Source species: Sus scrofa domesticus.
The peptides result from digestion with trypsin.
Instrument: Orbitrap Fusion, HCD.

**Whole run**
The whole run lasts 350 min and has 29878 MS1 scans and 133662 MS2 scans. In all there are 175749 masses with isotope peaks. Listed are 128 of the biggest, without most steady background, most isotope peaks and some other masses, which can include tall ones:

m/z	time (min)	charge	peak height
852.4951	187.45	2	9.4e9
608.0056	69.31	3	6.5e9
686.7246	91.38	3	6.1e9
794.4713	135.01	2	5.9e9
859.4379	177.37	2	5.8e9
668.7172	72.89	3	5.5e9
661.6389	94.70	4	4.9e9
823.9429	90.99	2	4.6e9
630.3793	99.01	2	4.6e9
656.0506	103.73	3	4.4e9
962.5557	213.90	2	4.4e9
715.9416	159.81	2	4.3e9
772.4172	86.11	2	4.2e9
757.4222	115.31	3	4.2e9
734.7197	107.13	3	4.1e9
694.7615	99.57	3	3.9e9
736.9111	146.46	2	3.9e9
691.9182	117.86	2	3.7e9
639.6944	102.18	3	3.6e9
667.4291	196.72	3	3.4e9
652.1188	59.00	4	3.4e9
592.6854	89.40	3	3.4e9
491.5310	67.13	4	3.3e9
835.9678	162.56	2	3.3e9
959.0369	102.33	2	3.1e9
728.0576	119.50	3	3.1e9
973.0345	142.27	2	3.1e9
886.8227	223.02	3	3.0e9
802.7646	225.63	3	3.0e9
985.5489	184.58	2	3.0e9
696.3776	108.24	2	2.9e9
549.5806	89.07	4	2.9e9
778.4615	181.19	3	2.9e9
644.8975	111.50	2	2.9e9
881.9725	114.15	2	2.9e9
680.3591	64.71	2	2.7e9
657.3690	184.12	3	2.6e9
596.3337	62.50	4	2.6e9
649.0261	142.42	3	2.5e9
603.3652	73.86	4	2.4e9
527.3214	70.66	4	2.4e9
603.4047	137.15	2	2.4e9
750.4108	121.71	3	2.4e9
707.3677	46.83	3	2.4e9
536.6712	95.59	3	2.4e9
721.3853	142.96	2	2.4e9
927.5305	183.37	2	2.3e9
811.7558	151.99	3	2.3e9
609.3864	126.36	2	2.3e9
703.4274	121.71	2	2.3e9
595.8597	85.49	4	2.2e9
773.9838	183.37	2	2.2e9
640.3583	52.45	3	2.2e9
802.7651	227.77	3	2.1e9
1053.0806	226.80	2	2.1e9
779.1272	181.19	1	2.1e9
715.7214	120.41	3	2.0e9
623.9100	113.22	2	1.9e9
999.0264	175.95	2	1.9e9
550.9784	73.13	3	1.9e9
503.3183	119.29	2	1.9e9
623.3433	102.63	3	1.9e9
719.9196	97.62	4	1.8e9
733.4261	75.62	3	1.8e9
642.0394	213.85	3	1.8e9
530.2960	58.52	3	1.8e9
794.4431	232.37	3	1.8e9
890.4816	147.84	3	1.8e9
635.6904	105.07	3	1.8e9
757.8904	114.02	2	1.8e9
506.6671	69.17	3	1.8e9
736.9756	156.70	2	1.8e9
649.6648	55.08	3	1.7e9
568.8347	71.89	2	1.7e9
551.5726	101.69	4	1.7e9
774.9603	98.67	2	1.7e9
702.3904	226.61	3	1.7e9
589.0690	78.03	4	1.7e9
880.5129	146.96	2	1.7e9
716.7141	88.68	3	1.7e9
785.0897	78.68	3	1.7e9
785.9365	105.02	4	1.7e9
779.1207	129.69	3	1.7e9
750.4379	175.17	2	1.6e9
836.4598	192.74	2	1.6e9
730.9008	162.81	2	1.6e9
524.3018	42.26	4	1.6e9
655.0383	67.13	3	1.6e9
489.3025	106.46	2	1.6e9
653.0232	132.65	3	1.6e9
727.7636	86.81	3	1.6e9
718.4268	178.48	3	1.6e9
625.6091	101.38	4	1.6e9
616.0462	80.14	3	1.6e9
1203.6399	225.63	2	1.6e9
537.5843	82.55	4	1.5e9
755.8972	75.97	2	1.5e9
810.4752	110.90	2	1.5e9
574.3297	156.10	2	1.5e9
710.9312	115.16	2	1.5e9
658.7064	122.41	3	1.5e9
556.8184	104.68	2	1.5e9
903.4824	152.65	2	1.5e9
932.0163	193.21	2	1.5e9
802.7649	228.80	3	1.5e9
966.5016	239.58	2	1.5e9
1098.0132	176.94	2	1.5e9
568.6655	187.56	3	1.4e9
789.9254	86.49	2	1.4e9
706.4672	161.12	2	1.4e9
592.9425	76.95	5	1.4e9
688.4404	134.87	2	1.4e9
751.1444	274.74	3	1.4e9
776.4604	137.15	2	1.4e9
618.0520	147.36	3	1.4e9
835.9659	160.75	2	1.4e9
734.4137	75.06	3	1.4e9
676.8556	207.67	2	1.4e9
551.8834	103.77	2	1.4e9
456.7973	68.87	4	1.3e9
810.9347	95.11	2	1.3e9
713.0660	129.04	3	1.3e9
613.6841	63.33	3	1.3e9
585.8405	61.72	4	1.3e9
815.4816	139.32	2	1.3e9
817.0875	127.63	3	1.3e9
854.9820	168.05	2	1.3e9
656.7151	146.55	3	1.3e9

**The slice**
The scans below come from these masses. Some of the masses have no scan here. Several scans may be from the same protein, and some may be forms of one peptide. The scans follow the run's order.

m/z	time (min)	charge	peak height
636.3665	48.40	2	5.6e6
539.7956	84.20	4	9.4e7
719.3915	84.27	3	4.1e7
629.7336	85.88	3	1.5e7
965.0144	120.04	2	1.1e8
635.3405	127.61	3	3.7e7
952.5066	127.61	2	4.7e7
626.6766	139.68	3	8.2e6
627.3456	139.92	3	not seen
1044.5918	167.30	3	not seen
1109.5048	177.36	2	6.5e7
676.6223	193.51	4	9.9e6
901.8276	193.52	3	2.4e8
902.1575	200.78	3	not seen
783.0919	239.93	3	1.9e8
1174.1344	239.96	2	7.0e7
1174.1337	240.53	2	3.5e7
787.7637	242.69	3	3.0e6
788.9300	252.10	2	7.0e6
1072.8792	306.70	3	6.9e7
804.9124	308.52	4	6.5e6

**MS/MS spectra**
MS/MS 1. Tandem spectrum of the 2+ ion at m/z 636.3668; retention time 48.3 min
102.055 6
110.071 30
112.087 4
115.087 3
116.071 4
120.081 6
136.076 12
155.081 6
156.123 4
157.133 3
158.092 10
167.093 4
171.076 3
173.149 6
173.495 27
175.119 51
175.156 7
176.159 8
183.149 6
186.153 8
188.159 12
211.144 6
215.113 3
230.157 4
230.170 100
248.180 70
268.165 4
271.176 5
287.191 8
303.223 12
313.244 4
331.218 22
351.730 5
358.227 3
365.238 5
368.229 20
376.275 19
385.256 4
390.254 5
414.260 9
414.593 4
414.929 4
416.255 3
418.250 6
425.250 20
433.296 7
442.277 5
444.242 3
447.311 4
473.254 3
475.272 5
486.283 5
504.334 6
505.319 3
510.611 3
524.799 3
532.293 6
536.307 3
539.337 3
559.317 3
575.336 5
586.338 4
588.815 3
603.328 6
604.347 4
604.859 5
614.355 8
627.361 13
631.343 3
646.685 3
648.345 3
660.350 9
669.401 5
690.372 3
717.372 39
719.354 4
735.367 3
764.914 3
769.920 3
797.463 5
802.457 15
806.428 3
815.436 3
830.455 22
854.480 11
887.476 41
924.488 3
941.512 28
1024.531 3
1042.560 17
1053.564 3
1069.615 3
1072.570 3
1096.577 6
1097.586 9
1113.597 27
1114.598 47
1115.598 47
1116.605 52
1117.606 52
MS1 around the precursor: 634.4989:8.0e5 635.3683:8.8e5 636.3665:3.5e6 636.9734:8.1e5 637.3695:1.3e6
Proposed peptide: (+229.16)-TSGGAGGLGPLR
ID confidence: high
Close rivals: nothing close
Annotation: 112.087 is imm R-17; 158.092 is y(1)-17; 175.119 is y(1); 230.170 is cleaved tag; 268.165 is int(LGP); 271.176 is y(2)-17; 303.223 is a(1); 331.218 is b(1); 368.229 is y(3)-17; 385.256 is y(3); 390.254 is a(2); 418.250 is b(2); 425.250 is y(4)-17; 442.277 is y(4); 475.272 is b(3); 532.293 is b(4); 575.336 is a(5); 603.328 is b(5); 627.361 is parent-18^2; 660.350 is b(6); 669.401 is y(7); 717.372 is b(7); 797.463 is y(9); 802.457 is a(8); 830.455 is b(8); 854.480 is y(10); 887.476 is b(9); 924.488 is y(11)-17; 941.512 is y(11)

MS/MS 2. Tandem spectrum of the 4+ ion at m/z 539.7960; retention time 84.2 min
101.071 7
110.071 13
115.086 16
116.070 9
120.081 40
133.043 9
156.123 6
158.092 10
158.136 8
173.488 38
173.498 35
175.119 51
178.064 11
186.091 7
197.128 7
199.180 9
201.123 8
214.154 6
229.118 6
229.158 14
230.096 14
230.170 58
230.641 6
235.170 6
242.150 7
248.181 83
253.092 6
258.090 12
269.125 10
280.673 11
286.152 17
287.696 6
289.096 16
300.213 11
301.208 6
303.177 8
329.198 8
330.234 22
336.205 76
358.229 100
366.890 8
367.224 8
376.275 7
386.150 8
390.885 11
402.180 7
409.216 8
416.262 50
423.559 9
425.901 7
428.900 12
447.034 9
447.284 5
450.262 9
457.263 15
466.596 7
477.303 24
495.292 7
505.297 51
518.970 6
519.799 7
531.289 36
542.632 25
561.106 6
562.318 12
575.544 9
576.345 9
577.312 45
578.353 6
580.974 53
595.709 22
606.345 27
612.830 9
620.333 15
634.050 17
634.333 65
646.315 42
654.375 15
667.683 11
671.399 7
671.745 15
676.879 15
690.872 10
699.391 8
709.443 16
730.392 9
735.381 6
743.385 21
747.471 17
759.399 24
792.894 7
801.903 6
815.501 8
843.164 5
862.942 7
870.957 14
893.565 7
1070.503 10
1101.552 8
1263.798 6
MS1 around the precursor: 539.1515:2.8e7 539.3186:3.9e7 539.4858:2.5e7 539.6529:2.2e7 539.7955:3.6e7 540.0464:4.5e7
Proposed peptide: (+229.16)-ARVDVERDNLLDDLQR
ID confidence: high
Close rivals: nothing close
Annotation: 101.071 is imm Q; 158.092 is y(1)-17; 175.119 is y(1); 229.158 is b(2)^2; 230.170 is cleaved tag; 286.152 is y(2)-17; 301.208 is b(1); 303.177 is y(2); 336.205 is b(4)^2; 390.885 is b(8)^3; 416.262 is y(3); 428.900 is b(9)^3; 450.262 is b(6)^2; 466.596 is b(10)^3; 519.799 is b(7)-17^2; 531.289 is y(4); 542.632 is b(12)^3; 577.312 is b(8)-17^2; 580.974 is b(13)^3; 634.333 is b(9)-17^2; 646.315 is y(5); 654.375 is b(4)-17; 671.399 is b(4); 690.872 is b(10)-17^2; 699.391 is b(10)^2; 743.385 is y(12)^2; 759.399 is y(6); 870.957 is b(13)^2; 1101.552 is y(9)

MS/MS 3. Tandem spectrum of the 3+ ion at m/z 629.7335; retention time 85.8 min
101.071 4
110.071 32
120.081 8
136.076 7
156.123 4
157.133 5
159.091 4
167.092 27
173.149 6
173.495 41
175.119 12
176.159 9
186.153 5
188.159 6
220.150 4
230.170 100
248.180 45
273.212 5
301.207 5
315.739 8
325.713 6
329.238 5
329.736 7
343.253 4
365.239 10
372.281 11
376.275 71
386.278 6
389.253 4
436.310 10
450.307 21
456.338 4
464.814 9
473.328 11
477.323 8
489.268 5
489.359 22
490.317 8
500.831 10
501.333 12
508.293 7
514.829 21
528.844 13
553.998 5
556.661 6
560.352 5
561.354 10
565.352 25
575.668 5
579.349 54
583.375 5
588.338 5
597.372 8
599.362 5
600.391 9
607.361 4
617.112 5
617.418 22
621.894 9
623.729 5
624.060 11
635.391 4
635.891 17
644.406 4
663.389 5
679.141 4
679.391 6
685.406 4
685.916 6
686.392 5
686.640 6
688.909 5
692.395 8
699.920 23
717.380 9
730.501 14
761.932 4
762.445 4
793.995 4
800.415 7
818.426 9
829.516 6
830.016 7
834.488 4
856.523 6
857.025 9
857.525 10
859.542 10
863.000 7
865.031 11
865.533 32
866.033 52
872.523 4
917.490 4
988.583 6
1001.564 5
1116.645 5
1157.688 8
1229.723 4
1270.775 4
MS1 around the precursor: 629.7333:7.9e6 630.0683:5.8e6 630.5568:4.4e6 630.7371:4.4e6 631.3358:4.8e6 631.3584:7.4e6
Proposed peptide: (+229.16)-AK(+229.16)LQEEIQLK(+229.16)
ID confidence: high
Close rivals: nothing close
Annotation: 101.071 is imm Q; 230.170 is cleaved tag; 273.212 is a(1); 301.207 is b(1); 329.736 is b(2)^2; 376.275 is y(1); 386.278 is b(3)^2; 450.307 is b(4)^2; 489.359 is y(2); 514.829 is b(5)^2; 579.349 is b(6)^2; 600.391 is y(3)-17; 617.418 is y(3); 623.729 is parent-18^3; 624.060 is parent-17^3; 635.891 is b(7)^2; 699.920 is b(8)^2; 730.501 is y(4); 793.995 is y(9)^2; 859.542 is y(5); 988.583 is y(6); 1116.645 is y(7); 1157.688 is b(6); 1229.723 is y(8); 1270.775 is b(7)

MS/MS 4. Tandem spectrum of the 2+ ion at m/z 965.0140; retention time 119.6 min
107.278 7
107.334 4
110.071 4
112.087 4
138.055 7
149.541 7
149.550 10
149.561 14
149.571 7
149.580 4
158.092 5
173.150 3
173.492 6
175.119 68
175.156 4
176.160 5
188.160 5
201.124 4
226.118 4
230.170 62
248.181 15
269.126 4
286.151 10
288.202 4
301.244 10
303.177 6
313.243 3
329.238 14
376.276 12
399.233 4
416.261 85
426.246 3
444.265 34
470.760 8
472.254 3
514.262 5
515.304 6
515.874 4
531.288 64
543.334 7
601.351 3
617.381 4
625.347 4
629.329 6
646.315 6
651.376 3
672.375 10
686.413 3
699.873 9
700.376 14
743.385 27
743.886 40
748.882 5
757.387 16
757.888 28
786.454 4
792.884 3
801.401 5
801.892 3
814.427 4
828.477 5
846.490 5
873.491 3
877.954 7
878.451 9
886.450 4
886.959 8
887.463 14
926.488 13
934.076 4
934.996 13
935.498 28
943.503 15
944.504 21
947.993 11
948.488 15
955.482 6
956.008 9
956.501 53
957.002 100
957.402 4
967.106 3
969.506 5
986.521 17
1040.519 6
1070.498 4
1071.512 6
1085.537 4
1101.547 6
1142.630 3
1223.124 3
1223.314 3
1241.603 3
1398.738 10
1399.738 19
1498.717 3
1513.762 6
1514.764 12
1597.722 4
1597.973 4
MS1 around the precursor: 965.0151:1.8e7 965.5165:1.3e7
Compared with scan 2, this peptide measures about 227.14 Da lighter. Recurring here: scan 2's y(1), y(2), y(3), y(4), y(5), y(9) and y(12)^2. Moved by the same mass, divided by the ion's charge: scan 2's b(4) to 444.265 (b(2) here), b(13)^2 to 757.387 (b(11)^2 here).
Proposed peptide: (+229.16)-VDVERDNLLDDLQR
ID confidence: high
Close rivals: nothing close
Annotation: 112.087 is imm R-17; 158.092 is y(1)-17; 175.119 is y(1); 230.170 is cleaved tag; 286.151 is y(2)-17; 301.244 is a(1); 303.177 is y(2); 329.238 is b(1); 399.233 is y(3)-17; 416.261 is y(3); 444.265 is b(2); 514.262 is y(4)-17; 531.288 is y(4); 543.334 is b(3); 629.329 is y(10)^2; 646.315 is y(5); 672.375 is b(4); 699.873 is b(10)^2; 700.376 is b(10)^2 13C; 743.385 is y(12)^2; 743.886 is y(12)^2 13C; 757.387 is b(11)^2; 757.888 is b(11)^2 13C; 828.477 is b(5); 877.954 is b(13)^2; 878.451 is b(13)^2 13C; 943.503 is b(6); 956.008 is parent-18^2; 956.501 is parent-17^2; 957.002 is parent-17^2 13C; 969.506 is y(8)-17; 986.521 is y(8); 1040.519 is b(7)-17; 1101.547 is y(9); 1398.738 is b(10); 1513.762 is b(11)

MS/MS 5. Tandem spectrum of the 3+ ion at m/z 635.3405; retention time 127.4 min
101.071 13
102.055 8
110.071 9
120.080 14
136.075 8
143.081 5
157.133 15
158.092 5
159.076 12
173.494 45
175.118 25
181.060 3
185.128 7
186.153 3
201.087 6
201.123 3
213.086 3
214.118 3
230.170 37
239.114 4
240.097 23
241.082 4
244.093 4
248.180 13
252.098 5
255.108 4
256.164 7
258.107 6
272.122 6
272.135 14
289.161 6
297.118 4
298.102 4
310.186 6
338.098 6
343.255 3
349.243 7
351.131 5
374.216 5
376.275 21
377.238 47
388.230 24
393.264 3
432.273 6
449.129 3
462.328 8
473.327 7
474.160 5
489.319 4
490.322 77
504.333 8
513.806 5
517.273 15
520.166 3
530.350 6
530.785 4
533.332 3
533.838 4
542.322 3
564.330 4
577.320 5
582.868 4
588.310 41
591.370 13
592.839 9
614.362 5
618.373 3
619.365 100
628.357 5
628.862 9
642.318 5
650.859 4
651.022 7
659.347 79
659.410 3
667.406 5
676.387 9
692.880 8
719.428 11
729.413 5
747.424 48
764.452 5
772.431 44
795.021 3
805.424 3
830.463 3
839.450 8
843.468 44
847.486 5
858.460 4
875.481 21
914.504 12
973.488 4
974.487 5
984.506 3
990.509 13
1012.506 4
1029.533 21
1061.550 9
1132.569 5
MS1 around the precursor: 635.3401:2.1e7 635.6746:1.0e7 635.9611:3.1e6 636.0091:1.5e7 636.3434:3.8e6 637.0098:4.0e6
Proposed peptide: (+229.16)-FLEQQN(+0.98)AALAAEVNR
ID confidence: high
Close rivals: nothing close
Annotation: 101.071 is imm Q; 102.055 is imm E; 120.080 is imm F; 143.081 is int(AA); 157.133 is int(AL-28); 158.092 is y(1)-17; 175.118 is y(1); 185.128 is int(AL); 201.087 is int(AE); 214.118 is int(VN); 230.170 is cleaved tag; 240.097 is int(EQ-18); 244.093 is int(QN(+0.98)); 256.164 is int(AAL); 258.107 is int(EQ); 272.122 is int(AAE); 272.135 is y(2)-17; 289.161 is y(2); 349.243 is a(1); 377.238 is b(1); 388.230 is y(3); 462.328 is a(2); 490.322 is b(2); 517.273 is y(4); 588.310 is y(5); 591.370 is a(3); 619.365 is b(3); 642.318 is y(6)-17; 659.347 is y(6); 719.428 is a(4); 729.413 is b(4)-18; 747.424 is b(4); 772.431 is y(7); 843.468 is y(8); 847.486 is a(5); 858.460 is b(5)-17; 875.481 is b(5); 914.504 is y(9); 973.488 is b(6)-17; 990.509 is b(6); 1012.506 is y(10)-17; 1029.533 is y(10); 1061.550 is b(7)

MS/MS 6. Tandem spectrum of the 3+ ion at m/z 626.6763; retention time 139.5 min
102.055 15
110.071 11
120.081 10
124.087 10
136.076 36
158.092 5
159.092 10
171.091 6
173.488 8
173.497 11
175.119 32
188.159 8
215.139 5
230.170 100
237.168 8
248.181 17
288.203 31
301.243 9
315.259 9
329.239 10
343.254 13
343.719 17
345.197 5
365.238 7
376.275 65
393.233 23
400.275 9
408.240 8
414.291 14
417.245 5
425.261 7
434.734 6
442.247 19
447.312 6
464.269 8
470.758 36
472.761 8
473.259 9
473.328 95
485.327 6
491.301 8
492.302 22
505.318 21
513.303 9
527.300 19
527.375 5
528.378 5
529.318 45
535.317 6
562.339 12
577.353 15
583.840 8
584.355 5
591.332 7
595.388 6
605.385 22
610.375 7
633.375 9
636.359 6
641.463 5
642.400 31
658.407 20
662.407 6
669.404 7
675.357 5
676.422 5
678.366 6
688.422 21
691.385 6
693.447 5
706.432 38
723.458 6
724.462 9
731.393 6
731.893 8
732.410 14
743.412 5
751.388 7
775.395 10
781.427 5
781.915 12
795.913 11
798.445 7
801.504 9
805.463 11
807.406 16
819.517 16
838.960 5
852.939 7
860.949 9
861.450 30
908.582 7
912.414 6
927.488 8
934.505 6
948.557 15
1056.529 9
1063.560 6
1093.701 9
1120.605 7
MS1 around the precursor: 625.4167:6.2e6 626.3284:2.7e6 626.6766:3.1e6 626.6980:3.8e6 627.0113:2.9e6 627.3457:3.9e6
Proposed peptide: (+229.16)-VAEIYEEELRELR
ID confidence: high
Close rivals: nothing close
Annotation: 102.055 is imm E; 136.076 is imm Y; 158.092 is y(1)-17; 175.119 is y(1); 230.170 is cleaved tag; 288.203 is y(2); 301.243 is a(1); 329.239 is b(1); 343.719 is y(5)^2; 400.275 is b(2); 408.240 is y(6)^2; 417.245 is y(3); 472.761 is y(7)^2; 473.259 is y(7)^2 13C; 529.318 is b(3); 642.400 is b(4); 669.404 is y(5)-17; 675.357 is y(10)^2; 731.393 is b(10)^2; 731.893 is b(10)^2 13C; 775.395 is y(12)^2; 795.913 is b(11)^2; 798.445 is y(6)-17; 805.463 is b(5); 927.488 is y(7)-17; 934.505 is b(6); 1056.529 is y(8)-17

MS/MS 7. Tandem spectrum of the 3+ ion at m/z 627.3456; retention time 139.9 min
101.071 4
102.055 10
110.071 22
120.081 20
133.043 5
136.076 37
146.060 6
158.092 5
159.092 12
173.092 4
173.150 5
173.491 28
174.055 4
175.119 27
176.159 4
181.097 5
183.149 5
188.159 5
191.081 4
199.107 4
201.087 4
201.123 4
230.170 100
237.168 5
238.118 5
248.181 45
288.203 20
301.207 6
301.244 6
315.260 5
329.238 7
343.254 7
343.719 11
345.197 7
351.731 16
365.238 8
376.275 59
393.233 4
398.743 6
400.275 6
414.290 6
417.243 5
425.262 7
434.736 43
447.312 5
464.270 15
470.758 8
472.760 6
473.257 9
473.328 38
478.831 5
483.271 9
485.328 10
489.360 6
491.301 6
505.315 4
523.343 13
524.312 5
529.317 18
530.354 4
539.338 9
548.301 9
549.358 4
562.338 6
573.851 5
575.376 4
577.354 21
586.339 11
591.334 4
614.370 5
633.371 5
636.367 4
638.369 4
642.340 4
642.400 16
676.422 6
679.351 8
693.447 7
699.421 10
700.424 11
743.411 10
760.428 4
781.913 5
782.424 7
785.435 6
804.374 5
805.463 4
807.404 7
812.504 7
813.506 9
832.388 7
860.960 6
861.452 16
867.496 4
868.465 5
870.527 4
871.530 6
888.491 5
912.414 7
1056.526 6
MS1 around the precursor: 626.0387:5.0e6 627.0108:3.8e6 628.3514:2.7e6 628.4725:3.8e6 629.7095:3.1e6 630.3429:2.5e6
Proposed peptide: (+229.16)-VAEIYEEELRELR as its M+2 isotope
ID confidence: high
Close rivals: nothing close
Annotation: 102.055 is imm E; 136.076 is imm Y; 158.092 is y(1)-17; 175.119 is y(1); 230.170 is cleaved tag; 288.203 is y(2); 301.244 is a(1); 329.238 is b(1); 343.719 is y(5)^2; 400.275 is b(2); 417.243 is y(3); 472.760 is y(7)^2; 529.317 is b(3); 642.400 is b(4); 805.463 is b(5); 1056.526 is y(8)-17

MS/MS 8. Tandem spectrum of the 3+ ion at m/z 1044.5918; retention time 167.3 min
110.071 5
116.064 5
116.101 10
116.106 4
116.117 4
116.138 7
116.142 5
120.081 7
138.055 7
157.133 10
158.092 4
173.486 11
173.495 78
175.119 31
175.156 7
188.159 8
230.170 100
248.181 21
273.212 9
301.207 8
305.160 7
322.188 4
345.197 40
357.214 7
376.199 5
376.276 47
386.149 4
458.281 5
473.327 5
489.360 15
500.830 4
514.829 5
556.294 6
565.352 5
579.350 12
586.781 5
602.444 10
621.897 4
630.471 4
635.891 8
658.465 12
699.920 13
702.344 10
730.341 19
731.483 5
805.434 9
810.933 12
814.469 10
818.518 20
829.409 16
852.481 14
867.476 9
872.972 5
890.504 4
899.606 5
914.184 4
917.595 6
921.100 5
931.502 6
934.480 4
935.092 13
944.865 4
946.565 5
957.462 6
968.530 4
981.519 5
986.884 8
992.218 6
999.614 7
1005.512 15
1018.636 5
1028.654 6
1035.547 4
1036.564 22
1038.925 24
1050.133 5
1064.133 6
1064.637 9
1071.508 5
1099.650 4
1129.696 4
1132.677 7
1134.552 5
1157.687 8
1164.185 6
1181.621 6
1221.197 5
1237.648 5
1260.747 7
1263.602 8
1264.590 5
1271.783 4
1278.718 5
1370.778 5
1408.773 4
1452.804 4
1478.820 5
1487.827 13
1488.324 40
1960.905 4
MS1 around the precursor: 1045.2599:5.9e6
Relative to scan 3, this peptide measures about 1244.57 Da heavier. Shared peaks include that scan's b(1), b(5)^2, b(6), b(6)^2, b(7)^2 and b(8)^2.
Proposed peptide: (+229.16)-AK(+229.16)LQEEIQLK(+229.16)EEAENNLAAFR
ID confidence: high
Close rivals: nothing close
Annotation: 120.081 is imm F; 158.092 is y(1)-17; 175.119 is y(1); 230.170 is cleaved tag; 273.212 is a(1); 301.207 is b(1); 305.160 is y(2)-17; 322.188 is y(2); 376.199 is y(3)-17; 514.829 is b(5)^2; 579.350 is b(6)^2; 630.471 is a(2); 635.891 is b(7)^2; 658.465 is b(2); 699.920 is b(8)^2; 805.434 is y(7); 810.933 is y(12)^2; 867.476 is y(13)^2; 899.606 is b(4); 931.502 is y(14)^2; 934.480 is y(8); 935.092 is b(10)^2; 999.614 is b(11)^2; 1005.512 is y(9); 1028.654 is b(5); 1038.925 is parent-17^3; 1064.133 is b(12)^2; 1064.637 is b(12)^2 13C; 1099.650 is b(13)^2; 1129.696 is a(6); 1134.552 is y(10); 1157.687 is b(6); 1164.185 is b(14)^2; 1221.197 is b(15)^2; 1237.648 is y(19)^2; 1263.602 is y(11)

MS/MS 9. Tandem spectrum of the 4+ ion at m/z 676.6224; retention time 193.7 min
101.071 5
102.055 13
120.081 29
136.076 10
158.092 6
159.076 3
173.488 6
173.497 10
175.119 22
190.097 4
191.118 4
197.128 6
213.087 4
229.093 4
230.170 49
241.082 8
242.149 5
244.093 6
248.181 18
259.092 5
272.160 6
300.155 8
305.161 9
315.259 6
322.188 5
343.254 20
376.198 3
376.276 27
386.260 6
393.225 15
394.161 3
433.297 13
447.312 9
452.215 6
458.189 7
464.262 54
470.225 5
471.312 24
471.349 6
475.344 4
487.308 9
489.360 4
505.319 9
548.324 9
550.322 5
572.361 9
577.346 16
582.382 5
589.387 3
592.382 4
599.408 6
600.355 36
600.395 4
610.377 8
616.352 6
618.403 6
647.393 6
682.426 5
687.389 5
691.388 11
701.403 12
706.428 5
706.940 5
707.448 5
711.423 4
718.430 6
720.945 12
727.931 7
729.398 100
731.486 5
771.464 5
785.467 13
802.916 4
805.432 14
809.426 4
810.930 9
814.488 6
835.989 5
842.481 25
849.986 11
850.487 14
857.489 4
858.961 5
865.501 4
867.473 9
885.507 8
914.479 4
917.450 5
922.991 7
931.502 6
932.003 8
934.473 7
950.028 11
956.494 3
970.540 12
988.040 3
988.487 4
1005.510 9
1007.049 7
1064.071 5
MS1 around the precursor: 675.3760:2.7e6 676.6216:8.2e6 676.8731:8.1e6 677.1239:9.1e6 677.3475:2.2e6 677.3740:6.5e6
Compared with scan 8, the neutral mass is about 428.29 Da lighter. Shared peaks include scan 8's y(1), y(2), y(7), y(8), y(9), y(12)^2, y(13)^2 and y(14)^2. Shifted by that mass, divided by the ion's charge: scan 8's b(4) to 471.312 (b(2) here), b(5) to 600.355 (b(3) here), b(6) to 729.398 (b(4) here), b(10)^2 to 720.945 (b(8)^2 here), b(11)^2 to 785.467 (b(9)^2 here).
Proposed peptide: (+229.16)-LQEEIQLK(+229.16)EEAENNLAAFR
ID confidence: high
Close rivals: nothing close
Annotation: 101.071 is imm Q; 102.055 is imm E; 120.081 is imm F; 158.092 is y(1)-17; 175.119 is y(1); 229.093 is int(NN); 230.170 is cleaved tag; 241.082 is int(EE-18); 242.149 is int(IQ); 244.093 is int(EN); 259.092 is int(EE); 305.161 is y(2)-17; 315.259 is a(1); 322.188 is y(2); 343.254 is b(1); 376.198 is y(3)-17; 393.225 is y(3); 464.262 is y(4); 471.312 is b(2); 471.349 is int(LK(+229.16)); 487.308 is int(K(+229.16)E); 572.361 is a(3); 577.346 is y(5); 582.382 is int(LK(+229.16)E-18); 599.408 is int(QLK(+229.16)); 600.355 is b(3); 600.395 is int(LK(+229.16)E); 616.352 is int(K(+229.16)EE); 687.389 is int(K(+229.16)EEA); 691.388 is y(6); 701.403 is a(4); 720.945 is b(8)^2; 729.398 is b(4); 785.467 is b(9)^2; 805.432 is y(7); 810.930 is y(12)^2; 814.488 is a(5); 842.481 is b(5); 849.986 is b(10)^2; 850.487 is b(10)^2 13C; 858.961 is y(13)-17^2; 867.473 is y(13)^2; 885.507 is b(11)^2; 917.450 is y(8)-17; 922.991 is y(14)-17^2; 931.502 is y(14)^2; 932.003 is y(14)^2 13C; 934.473 is y(8); 950.028 is b(12)^2; 970.540 is b(6); 988.040 is y(15)^2; 988.487 is y(9)-17; 1005.510 is y(9); 1007.049 is b(13)^2; 1064.071 is b(14)^2

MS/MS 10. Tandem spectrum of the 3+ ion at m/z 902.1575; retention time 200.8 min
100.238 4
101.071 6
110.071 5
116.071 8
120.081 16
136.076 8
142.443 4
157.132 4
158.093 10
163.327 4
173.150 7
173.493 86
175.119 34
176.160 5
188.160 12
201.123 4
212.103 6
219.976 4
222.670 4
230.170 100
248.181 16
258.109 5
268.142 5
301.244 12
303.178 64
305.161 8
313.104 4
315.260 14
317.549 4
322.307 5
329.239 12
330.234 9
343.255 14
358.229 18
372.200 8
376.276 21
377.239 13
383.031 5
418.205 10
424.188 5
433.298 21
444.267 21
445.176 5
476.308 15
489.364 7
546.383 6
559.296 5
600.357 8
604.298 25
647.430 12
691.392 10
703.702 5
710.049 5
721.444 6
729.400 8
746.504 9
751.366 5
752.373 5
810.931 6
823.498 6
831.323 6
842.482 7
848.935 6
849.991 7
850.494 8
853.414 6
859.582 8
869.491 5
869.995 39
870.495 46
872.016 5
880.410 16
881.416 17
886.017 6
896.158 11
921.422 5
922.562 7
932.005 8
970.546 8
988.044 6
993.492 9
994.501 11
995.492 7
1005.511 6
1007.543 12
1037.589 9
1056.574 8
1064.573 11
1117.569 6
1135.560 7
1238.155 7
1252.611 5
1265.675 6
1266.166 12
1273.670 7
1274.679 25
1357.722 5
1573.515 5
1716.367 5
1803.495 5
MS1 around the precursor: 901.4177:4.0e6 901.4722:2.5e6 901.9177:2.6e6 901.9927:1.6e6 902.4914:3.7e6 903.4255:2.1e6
Proposed peptide: (+229.16)-LQEEIQLK(+229.16)EEAENNLAAFR as its M+1 isotope
ID confidence: low
Close rivals: (+229.16)-LQEEIQ(+0.98)LK(+229.16)EEAENNLAAFR [very low]; (+229.16)-LQEEIQLK(+229.16)EEAEN(+0.98)NLAAFR [very low]
Annotation (first sequence): 101.071 is imm Q; 120.081 is imm F; 158.093 is y(1)-17; 175.119 is y(1); 230.170 is cleaved tag; 305.161 is y(2)-17; 315.260 is a(1); 343.255 is b(1); 600.357 is b(3); 691.392 is y(6); 729.400 is b(4); 810.931 is y(12)^2; 842.482 is b(5); 849.991 is b(10)^2; 850.494 is b(10)^2 13C; 896.158 is parent-17^3; 970.546 is b(6); 988.044 is y(15)^2; 1005.511 is y(9)

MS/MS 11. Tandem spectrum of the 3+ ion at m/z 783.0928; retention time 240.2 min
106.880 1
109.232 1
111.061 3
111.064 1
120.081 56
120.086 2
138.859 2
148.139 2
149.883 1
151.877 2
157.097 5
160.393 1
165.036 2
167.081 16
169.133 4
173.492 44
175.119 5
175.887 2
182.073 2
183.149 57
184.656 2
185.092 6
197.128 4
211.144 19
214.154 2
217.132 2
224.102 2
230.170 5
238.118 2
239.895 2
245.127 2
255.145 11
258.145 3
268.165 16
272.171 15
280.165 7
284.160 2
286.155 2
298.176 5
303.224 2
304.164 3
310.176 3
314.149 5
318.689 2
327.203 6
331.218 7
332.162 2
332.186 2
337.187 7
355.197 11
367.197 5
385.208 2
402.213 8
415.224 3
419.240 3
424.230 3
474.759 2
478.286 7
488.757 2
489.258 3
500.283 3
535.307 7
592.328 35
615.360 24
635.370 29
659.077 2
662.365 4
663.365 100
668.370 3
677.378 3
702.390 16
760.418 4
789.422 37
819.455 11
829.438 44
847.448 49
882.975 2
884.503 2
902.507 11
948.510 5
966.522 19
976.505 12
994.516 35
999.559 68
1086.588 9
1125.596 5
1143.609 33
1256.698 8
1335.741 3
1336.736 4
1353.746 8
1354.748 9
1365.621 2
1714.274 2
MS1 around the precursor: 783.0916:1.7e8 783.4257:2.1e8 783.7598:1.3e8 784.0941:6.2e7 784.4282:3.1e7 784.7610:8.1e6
Proposed peptide: (+229.16)-TFGGAPSFPLGSPLSSPVFPR
ID confidence: high
Close rivals: nothing close
Annotation: 120.081 is imm F; 157.097 is int(PS-28); 167.081 is int(PS-18); 169.133 is int(PV-28); 175.119 is y(1); 183.149 is int(PL-28); 185.092 is int(PS); 197.128 is int(PV); 211.144 is int(PL); 217.132 is int(FP-28); 230.170 is cleaved tag; 245.127 is int(FP); 255.145 is y(2)-17; 258.145 is int(LGS); 268.165 is int(PLG); 272.171 is y(2); 280.165 is int(SPL-18); 284.160 is int(SPV); 298.176 is int(SPL); 303.224 is a(1); 314.149 is int(PSF-18); 331.218 is b(1); 332.162 is int(PSF); 355.197 is int(PLGS); 385.208 is int(SPLS); 402.213 is y(3)-17; 419.240 is y(3); 478.286 is b(2); 500.283 is y(9)^2; 535.307 is b(3); 592.328 is b(4); 615.360 is y(5); 635.370 is a(5); 663.365 is b(5); 668.370 is y(13)-18^2; 677.378 is y(13)^2; 702.390 is y(6); 760.418 is b(6); 789.422 is y(7); 819.455 is a(7); 829.438 is b(7)-18; 847.448 is b(7); 884.503 is y(8)-18; 902.507 is y(8); 966.522 is a(8); 976.505 is b(8)-18; 994.516 is b(8); 999.559 is y(9); 1086.588 is y(10); 1125.596 is y(11)-18; 1143.609 is y(11); 1256.698 is y(12); 1335.741 is y(13)-18; 1336.736 is y(13)-18 13C; 1353.746 is y(13); 1354.748 is y(13) 13C

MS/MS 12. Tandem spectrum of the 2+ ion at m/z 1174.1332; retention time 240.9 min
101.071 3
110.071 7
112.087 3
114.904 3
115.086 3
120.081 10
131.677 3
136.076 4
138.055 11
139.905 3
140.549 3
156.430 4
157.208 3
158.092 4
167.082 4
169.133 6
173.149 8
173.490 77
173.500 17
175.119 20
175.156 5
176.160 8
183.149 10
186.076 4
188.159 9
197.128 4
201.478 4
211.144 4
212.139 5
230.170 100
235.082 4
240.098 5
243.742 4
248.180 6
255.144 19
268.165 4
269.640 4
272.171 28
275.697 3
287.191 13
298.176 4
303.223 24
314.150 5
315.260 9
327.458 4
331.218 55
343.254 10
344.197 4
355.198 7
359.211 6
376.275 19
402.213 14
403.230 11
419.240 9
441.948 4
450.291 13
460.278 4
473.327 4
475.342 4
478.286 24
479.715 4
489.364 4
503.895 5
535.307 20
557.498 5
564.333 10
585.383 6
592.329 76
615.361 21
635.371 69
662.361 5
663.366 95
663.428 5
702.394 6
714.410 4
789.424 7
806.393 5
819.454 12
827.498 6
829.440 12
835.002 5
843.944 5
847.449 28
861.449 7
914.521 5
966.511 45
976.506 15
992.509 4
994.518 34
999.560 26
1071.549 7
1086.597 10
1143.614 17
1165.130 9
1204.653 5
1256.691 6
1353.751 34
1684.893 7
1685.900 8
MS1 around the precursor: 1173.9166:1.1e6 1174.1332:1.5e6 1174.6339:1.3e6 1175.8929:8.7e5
Same neutral mass as scan 11, at another charge. The peaks in common include that scan's y(5), y(6), y(7), y(9), y(10), y(11), y(12) and y(13).
Proposed peptide: (+229.16)-TFGGAPSFPLGSPLSSPVFPR
ID confidence: high
Close rivals: nothing close
Annotation: 112.087 is imm R-17; 120.081 is imm F; 158.092 is y(1)-17; 169.133 is int(PV-28); 175.119 is y(1); 183.149 is int(PL-28); 197.128 is int(PV); 211.144 is int(PL); 230.170 is cleaved tag; 255.144 is y(2)-17; 268.165 is int(PLG); 272.171 is y(2); 298.176 is int(SPL); 303.223 is a(1); 331.218 is b(1); 344.197 is int(PVF); 355.198 is int(PLGS); 402.213 is y(3)-17; 419.240 is y(3); 450.291 is a(2); 460.278 is b(2)-18; 478.286 is b(2); 535.307 is b(3); 564.333 is a(4); 592.329 is b(4); 615.361 is y(5); 635.371 is a(5); 663.366 is b(5); 702.394 is y(6); 789.424 is y(7); 819.454 is a(7); 829.440 is b(7)-18; 847.449 is b(7); 976.506 is b(8)-18; 994.518 is b(8); 999.560 is y(9); 1086.597 is y(10); 1143.614 is y(11); 1165.130 is parent-18^2; 1204.653 is b(10); 1256.691 is y(12); 1353.751 is y(13); 1684.893 is y(16); 1685.900 is y(16) 13C

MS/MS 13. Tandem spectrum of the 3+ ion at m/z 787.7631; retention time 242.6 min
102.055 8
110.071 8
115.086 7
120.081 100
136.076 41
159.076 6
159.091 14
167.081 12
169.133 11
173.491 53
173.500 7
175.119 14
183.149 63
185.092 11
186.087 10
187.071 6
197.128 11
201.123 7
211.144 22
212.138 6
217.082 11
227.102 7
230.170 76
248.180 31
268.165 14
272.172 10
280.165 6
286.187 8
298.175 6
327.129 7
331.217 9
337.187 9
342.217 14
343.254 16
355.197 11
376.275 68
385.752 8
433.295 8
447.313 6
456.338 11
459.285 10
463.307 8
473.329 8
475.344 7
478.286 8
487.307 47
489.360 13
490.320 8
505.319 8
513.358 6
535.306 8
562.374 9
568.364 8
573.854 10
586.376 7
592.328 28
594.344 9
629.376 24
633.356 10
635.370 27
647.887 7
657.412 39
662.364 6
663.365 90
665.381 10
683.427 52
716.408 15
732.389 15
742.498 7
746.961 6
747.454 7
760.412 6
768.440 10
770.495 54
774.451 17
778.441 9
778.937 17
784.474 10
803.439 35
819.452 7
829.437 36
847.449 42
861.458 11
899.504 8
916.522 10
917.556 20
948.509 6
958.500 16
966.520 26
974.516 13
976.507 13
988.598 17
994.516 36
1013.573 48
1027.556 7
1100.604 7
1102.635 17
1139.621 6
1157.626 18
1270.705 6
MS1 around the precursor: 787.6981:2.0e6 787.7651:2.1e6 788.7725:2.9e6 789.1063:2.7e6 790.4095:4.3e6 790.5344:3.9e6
Proposed peptide: (+229.16)-TFGGAPSFPLGSPLSSPVFPR(+14.02)
ID confidence: very low
Close rivals: nothing close
Annotation: 120.081 is imm F; 186.087 is int(GGA); 230.170 is cleaved tag; 268.165 is int(PLG); 280.165 is int(SPL-18); 286.187 is y(2); 298.175 is int(SPL); 331.217 is b(1); 355.197 is int(PLGS); 478.286 is b(2); 535.306 is b(3); 592.328 is b(4); 629.376 is y(5); 635.370 is a(5); 663.365 is b(5); 716.408 is y(6); 760.412 is b(6); 803.439 is y(7); 819.452 is a(7); 829.437 is b(7)-18; 847.449 is b(7); 899.504 is y(8)-17; 916.522 is y(8); 966.520 is a(8); 976.507 is b(8)-18; 994.516 is b(8); 1013.573 is y(9); 1100.604 is y(10); 1139.621 is y(11)-18; 1157.626 is y(11); 1270.705 is y(12)

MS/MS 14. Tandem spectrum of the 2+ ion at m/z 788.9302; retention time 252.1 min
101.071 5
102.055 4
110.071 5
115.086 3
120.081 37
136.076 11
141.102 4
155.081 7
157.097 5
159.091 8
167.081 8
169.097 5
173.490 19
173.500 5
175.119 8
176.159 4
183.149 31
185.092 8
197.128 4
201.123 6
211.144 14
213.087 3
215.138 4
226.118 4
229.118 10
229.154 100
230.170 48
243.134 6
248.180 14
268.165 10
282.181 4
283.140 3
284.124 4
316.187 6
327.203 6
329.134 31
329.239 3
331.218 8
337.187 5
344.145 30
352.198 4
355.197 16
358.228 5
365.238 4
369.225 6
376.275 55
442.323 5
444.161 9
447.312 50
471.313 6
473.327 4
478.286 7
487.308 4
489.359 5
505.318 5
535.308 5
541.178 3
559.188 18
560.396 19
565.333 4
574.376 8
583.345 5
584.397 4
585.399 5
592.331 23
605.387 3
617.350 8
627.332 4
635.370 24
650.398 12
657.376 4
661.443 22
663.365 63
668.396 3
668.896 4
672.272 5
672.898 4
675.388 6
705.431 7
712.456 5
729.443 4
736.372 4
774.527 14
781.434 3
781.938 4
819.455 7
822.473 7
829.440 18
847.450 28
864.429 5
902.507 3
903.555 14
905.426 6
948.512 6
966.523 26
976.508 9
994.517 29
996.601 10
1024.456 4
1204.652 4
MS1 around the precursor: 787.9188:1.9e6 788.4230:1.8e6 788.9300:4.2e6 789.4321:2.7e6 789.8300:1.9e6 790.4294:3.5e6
Against scan 12, this peptide measures about 770.41 Da lighter. Shared peaks include that scan's b(1), b(2), b(3), b(4), b(5), b(7), b(8) and b(10). Moved by the same mass: that scan's y(9) to 229.154 (y(2) here), y(10) to 316.187 (y(3) here), y(13) to 583.345 (y(6) here).
Proposed peptide: (+229.16)-TFGGAPSFPLGSPL
ID confidence: high
Close rivals: nothing close
Annotation: 120.081 is imm F; 211.144 is y(2)-18; 226.118 is int(GAP); 229.154 is y(2); 230.170 is cleaved tag; 268.165 is int(PLG); 283.140 is int(GGAP); 316.187 is y(3); 331.218 is b(1); 355.197 is y(4)-18; 478.286 is b(2); 535.308 is b(3); 565.333 is y(6)-18; 583.345 is y(6); 592.331 is b(4); 635.370 is a(5); 663.365 is b(5); 819.455 is a(7); 829.440 is b(7)-18; 847.450 is b(7); 966.523 is a(8); 976.508 is b(8)-18; 994.517 is b(8); 1204.652 is b(10)

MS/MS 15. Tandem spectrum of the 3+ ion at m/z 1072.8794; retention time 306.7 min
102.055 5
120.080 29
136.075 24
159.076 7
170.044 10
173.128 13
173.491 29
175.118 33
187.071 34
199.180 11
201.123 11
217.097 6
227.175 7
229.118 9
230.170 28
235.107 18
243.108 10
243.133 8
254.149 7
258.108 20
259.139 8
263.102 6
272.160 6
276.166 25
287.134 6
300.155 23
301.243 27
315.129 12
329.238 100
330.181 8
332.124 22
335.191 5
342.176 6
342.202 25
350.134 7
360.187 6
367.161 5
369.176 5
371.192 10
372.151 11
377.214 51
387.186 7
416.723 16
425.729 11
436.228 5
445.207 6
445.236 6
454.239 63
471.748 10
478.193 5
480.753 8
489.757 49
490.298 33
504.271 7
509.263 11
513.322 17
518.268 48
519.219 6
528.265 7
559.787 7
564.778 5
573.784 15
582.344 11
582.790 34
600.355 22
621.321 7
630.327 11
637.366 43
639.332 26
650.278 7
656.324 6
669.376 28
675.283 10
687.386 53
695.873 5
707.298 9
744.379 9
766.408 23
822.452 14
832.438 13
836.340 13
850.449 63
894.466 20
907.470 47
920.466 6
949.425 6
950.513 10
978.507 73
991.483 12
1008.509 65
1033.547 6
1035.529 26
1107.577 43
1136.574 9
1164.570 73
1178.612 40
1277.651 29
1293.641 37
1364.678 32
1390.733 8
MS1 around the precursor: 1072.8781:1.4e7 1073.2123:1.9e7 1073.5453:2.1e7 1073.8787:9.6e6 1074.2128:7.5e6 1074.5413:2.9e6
Proposed peptide: (+229.16)-VPSSSYGAGELLDFSLADAVNQEFLTTR
ID confidence: high
Close rivals: nothing close
Annotation: 102.055 is imm E; 120.080 is imm F; 136.075 is imm Y; 159.076 is int(GE-28); 173.128 is int(SL-28); 175.118 is y(1); 187.071 is int(GE); 199.180 is int(LL-28); 201.123 is int(SL); 217.097 is int(FS-18); 227.175 is int(LL); 229.118 is int(LD); 230.170 is cleaved tag; 235.107 is int(FS); 243.108 is int(NQ); 243.133 is int(EL); 254.149 is int(SLA-18); 258.108 is int(QE); 259.139 is y(2)-17; 263.102 is int(DF); 272.160 is int(SLA); 276.166 is y(2); 300.155 is int(GEL); 301.243 is a(1); 315.129 is int(GAGE); 329.238 is b(1); 332.124 is int(DFS-18); 342.176 is int(VNQ); 342.202 is int(LLD); 350.134 is int(DFS); 360.187 is y(3)-17; 371.192 is int(AGEL); 372.151 is int(NQE); 377.214 is y(3); 387.186 is int(SLAD); 490.298 is y(4); 513.322 is b(3); 519.219 is int(NQEF); 582.344 is b(4)-18; 600.355 is b(4); 637.366 is y(5); 669.376 is b(5)-18; 687.386 is b(5); 766.408 is y(6); 822.452 is a(6); 832.438 is b(6)-18; 850.449 is b(6); 894.466 is y(7); 907.470 is b(7); 950.513 is a(8); 978.507 is b(8); 991.483 is y(8)-17; 1008.509 is y(8); 1035.529 is b(9); 1107.577 is y(9); 1136.574 is a(10); 1164.570 is b(10); 1178.612 is y(10); 1277.651 is b(11); 1293.641 is y(11); 1364.678 is y(12); 1390.733 is b(12)

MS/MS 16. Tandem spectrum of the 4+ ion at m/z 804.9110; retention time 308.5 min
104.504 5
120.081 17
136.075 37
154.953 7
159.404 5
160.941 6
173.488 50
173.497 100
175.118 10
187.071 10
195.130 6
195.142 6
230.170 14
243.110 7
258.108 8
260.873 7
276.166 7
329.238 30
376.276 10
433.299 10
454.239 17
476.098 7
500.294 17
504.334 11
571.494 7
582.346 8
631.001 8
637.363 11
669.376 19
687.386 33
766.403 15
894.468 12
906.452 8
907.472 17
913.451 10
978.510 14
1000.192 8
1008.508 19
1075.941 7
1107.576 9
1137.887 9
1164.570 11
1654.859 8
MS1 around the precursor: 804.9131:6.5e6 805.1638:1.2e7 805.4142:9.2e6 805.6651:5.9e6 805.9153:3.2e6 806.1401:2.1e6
Same neutral mass as scan 15, at another charge, but 2 min later. The peaks in common include scan 15's b(10), y(1), y(2), y(5), y(6), y(7), y(8) and y(9).
Proposed peptide: (+229.16)-VPSSSYGAGELLDFSLADAVNQEFLTTR
ID confidence: fairly high
Close rivals: nothing close
Annotation: 120.081 is imm F; 136.075 is imm Y; 175.118 is y(1); 187.071 is int(GE); 230.170 is cleaved tag; 243.110 is int(NQ); 258.108 is int(QE); 276.166 is y(2); 329.238 is b(1); 582.346 is b(4)-18; 637.363 is y(5); 669.376 is b(5)-18; 687.386 is b(5); 766.403 is y(6); 894.468 is y(7); 907.472 is b(7); 978.510 is b(8); 1008.508 is y(8); 1107.576 is y(9); 1164.570 is b(10)

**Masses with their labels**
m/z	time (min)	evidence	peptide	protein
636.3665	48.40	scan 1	(+229.16)-TSGGAGGLGPLR	DES
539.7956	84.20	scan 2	(+229.16)-ARVDVERDNLLDDLQR	DES
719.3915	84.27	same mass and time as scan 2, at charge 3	(+229.16)-ARVDVERDNLLDDLQR	DES
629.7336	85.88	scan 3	(+229.16)-AK(+229.16)LQEEIQLK(+229.16)	DES
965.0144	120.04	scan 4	(+229.16)-VDVERDNLLDDLQR	DES
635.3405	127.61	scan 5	(+229.16)-FLEQQN(+0.98)AALAAEVNR	DES
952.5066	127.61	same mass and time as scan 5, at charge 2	(+229.16)-FLEQQN(+0.98)AALAAEVNR	DES
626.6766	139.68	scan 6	(+229.16)-VAEIYEEELRELR	DES
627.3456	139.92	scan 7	(+229.16)-VAEIYEEELRELR as its M+2 isotope	DES
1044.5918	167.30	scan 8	(+229.16)-AK(+229.16)LQEEIQLK(+229.16)EEAENNLAAFR	DES
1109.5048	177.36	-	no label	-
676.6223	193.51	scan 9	(+229.16)-LQEEIQLK(+229.16)EEAENNLAAFR	DES
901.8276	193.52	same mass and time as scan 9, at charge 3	(+229.16)-LQEEIQLK(+229.16)EEAENNLAAFR	DES
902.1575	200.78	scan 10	(+229.16)-LQEEIQLK(+229.16)EEAENNLAAFR as its M+1 isotope (only a guess)	DES, if the peptide is right
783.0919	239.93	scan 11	(+229.16)-TFGGAPSFPLGSPLSSPVFPR	DES
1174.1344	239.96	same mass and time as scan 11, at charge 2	(+229.16)-TFGGAPSFPLGSPLSSPVFPR	DES
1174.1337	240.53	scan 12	(+229.16)-TFGGAPSFPLGSPLSSPVFPR	DES
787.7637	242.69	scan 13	(+229.16)-TFGGAPSFPLGSPLSSPVFPR(+14.02) (only a guess)	DES, if the peptide is right
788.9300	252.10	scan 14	(+229.16)-TFGGAPSFPLGSPL	DES
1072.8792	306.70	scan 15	(+229.16)-VPSSSYGAGELLDFSLADAVNQEFLTTR	DES
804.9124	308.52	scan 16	(+229.16)-VPSSSYGAGELLDFSLADAVNQEFLTTR	DES

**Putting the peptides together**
- Scans 1, 2, 3, 4, 5, 6, 7, 8, 9, 11, 12, 14, 15 and 16: 11 peptides of Desmin (DES, P02540). These scans cover residues 17-37, 59-70, 79-106, 129-143, 152-164, 175-190 and 193-213 of its 471 residues. Scans 10 and 13 may belong here too.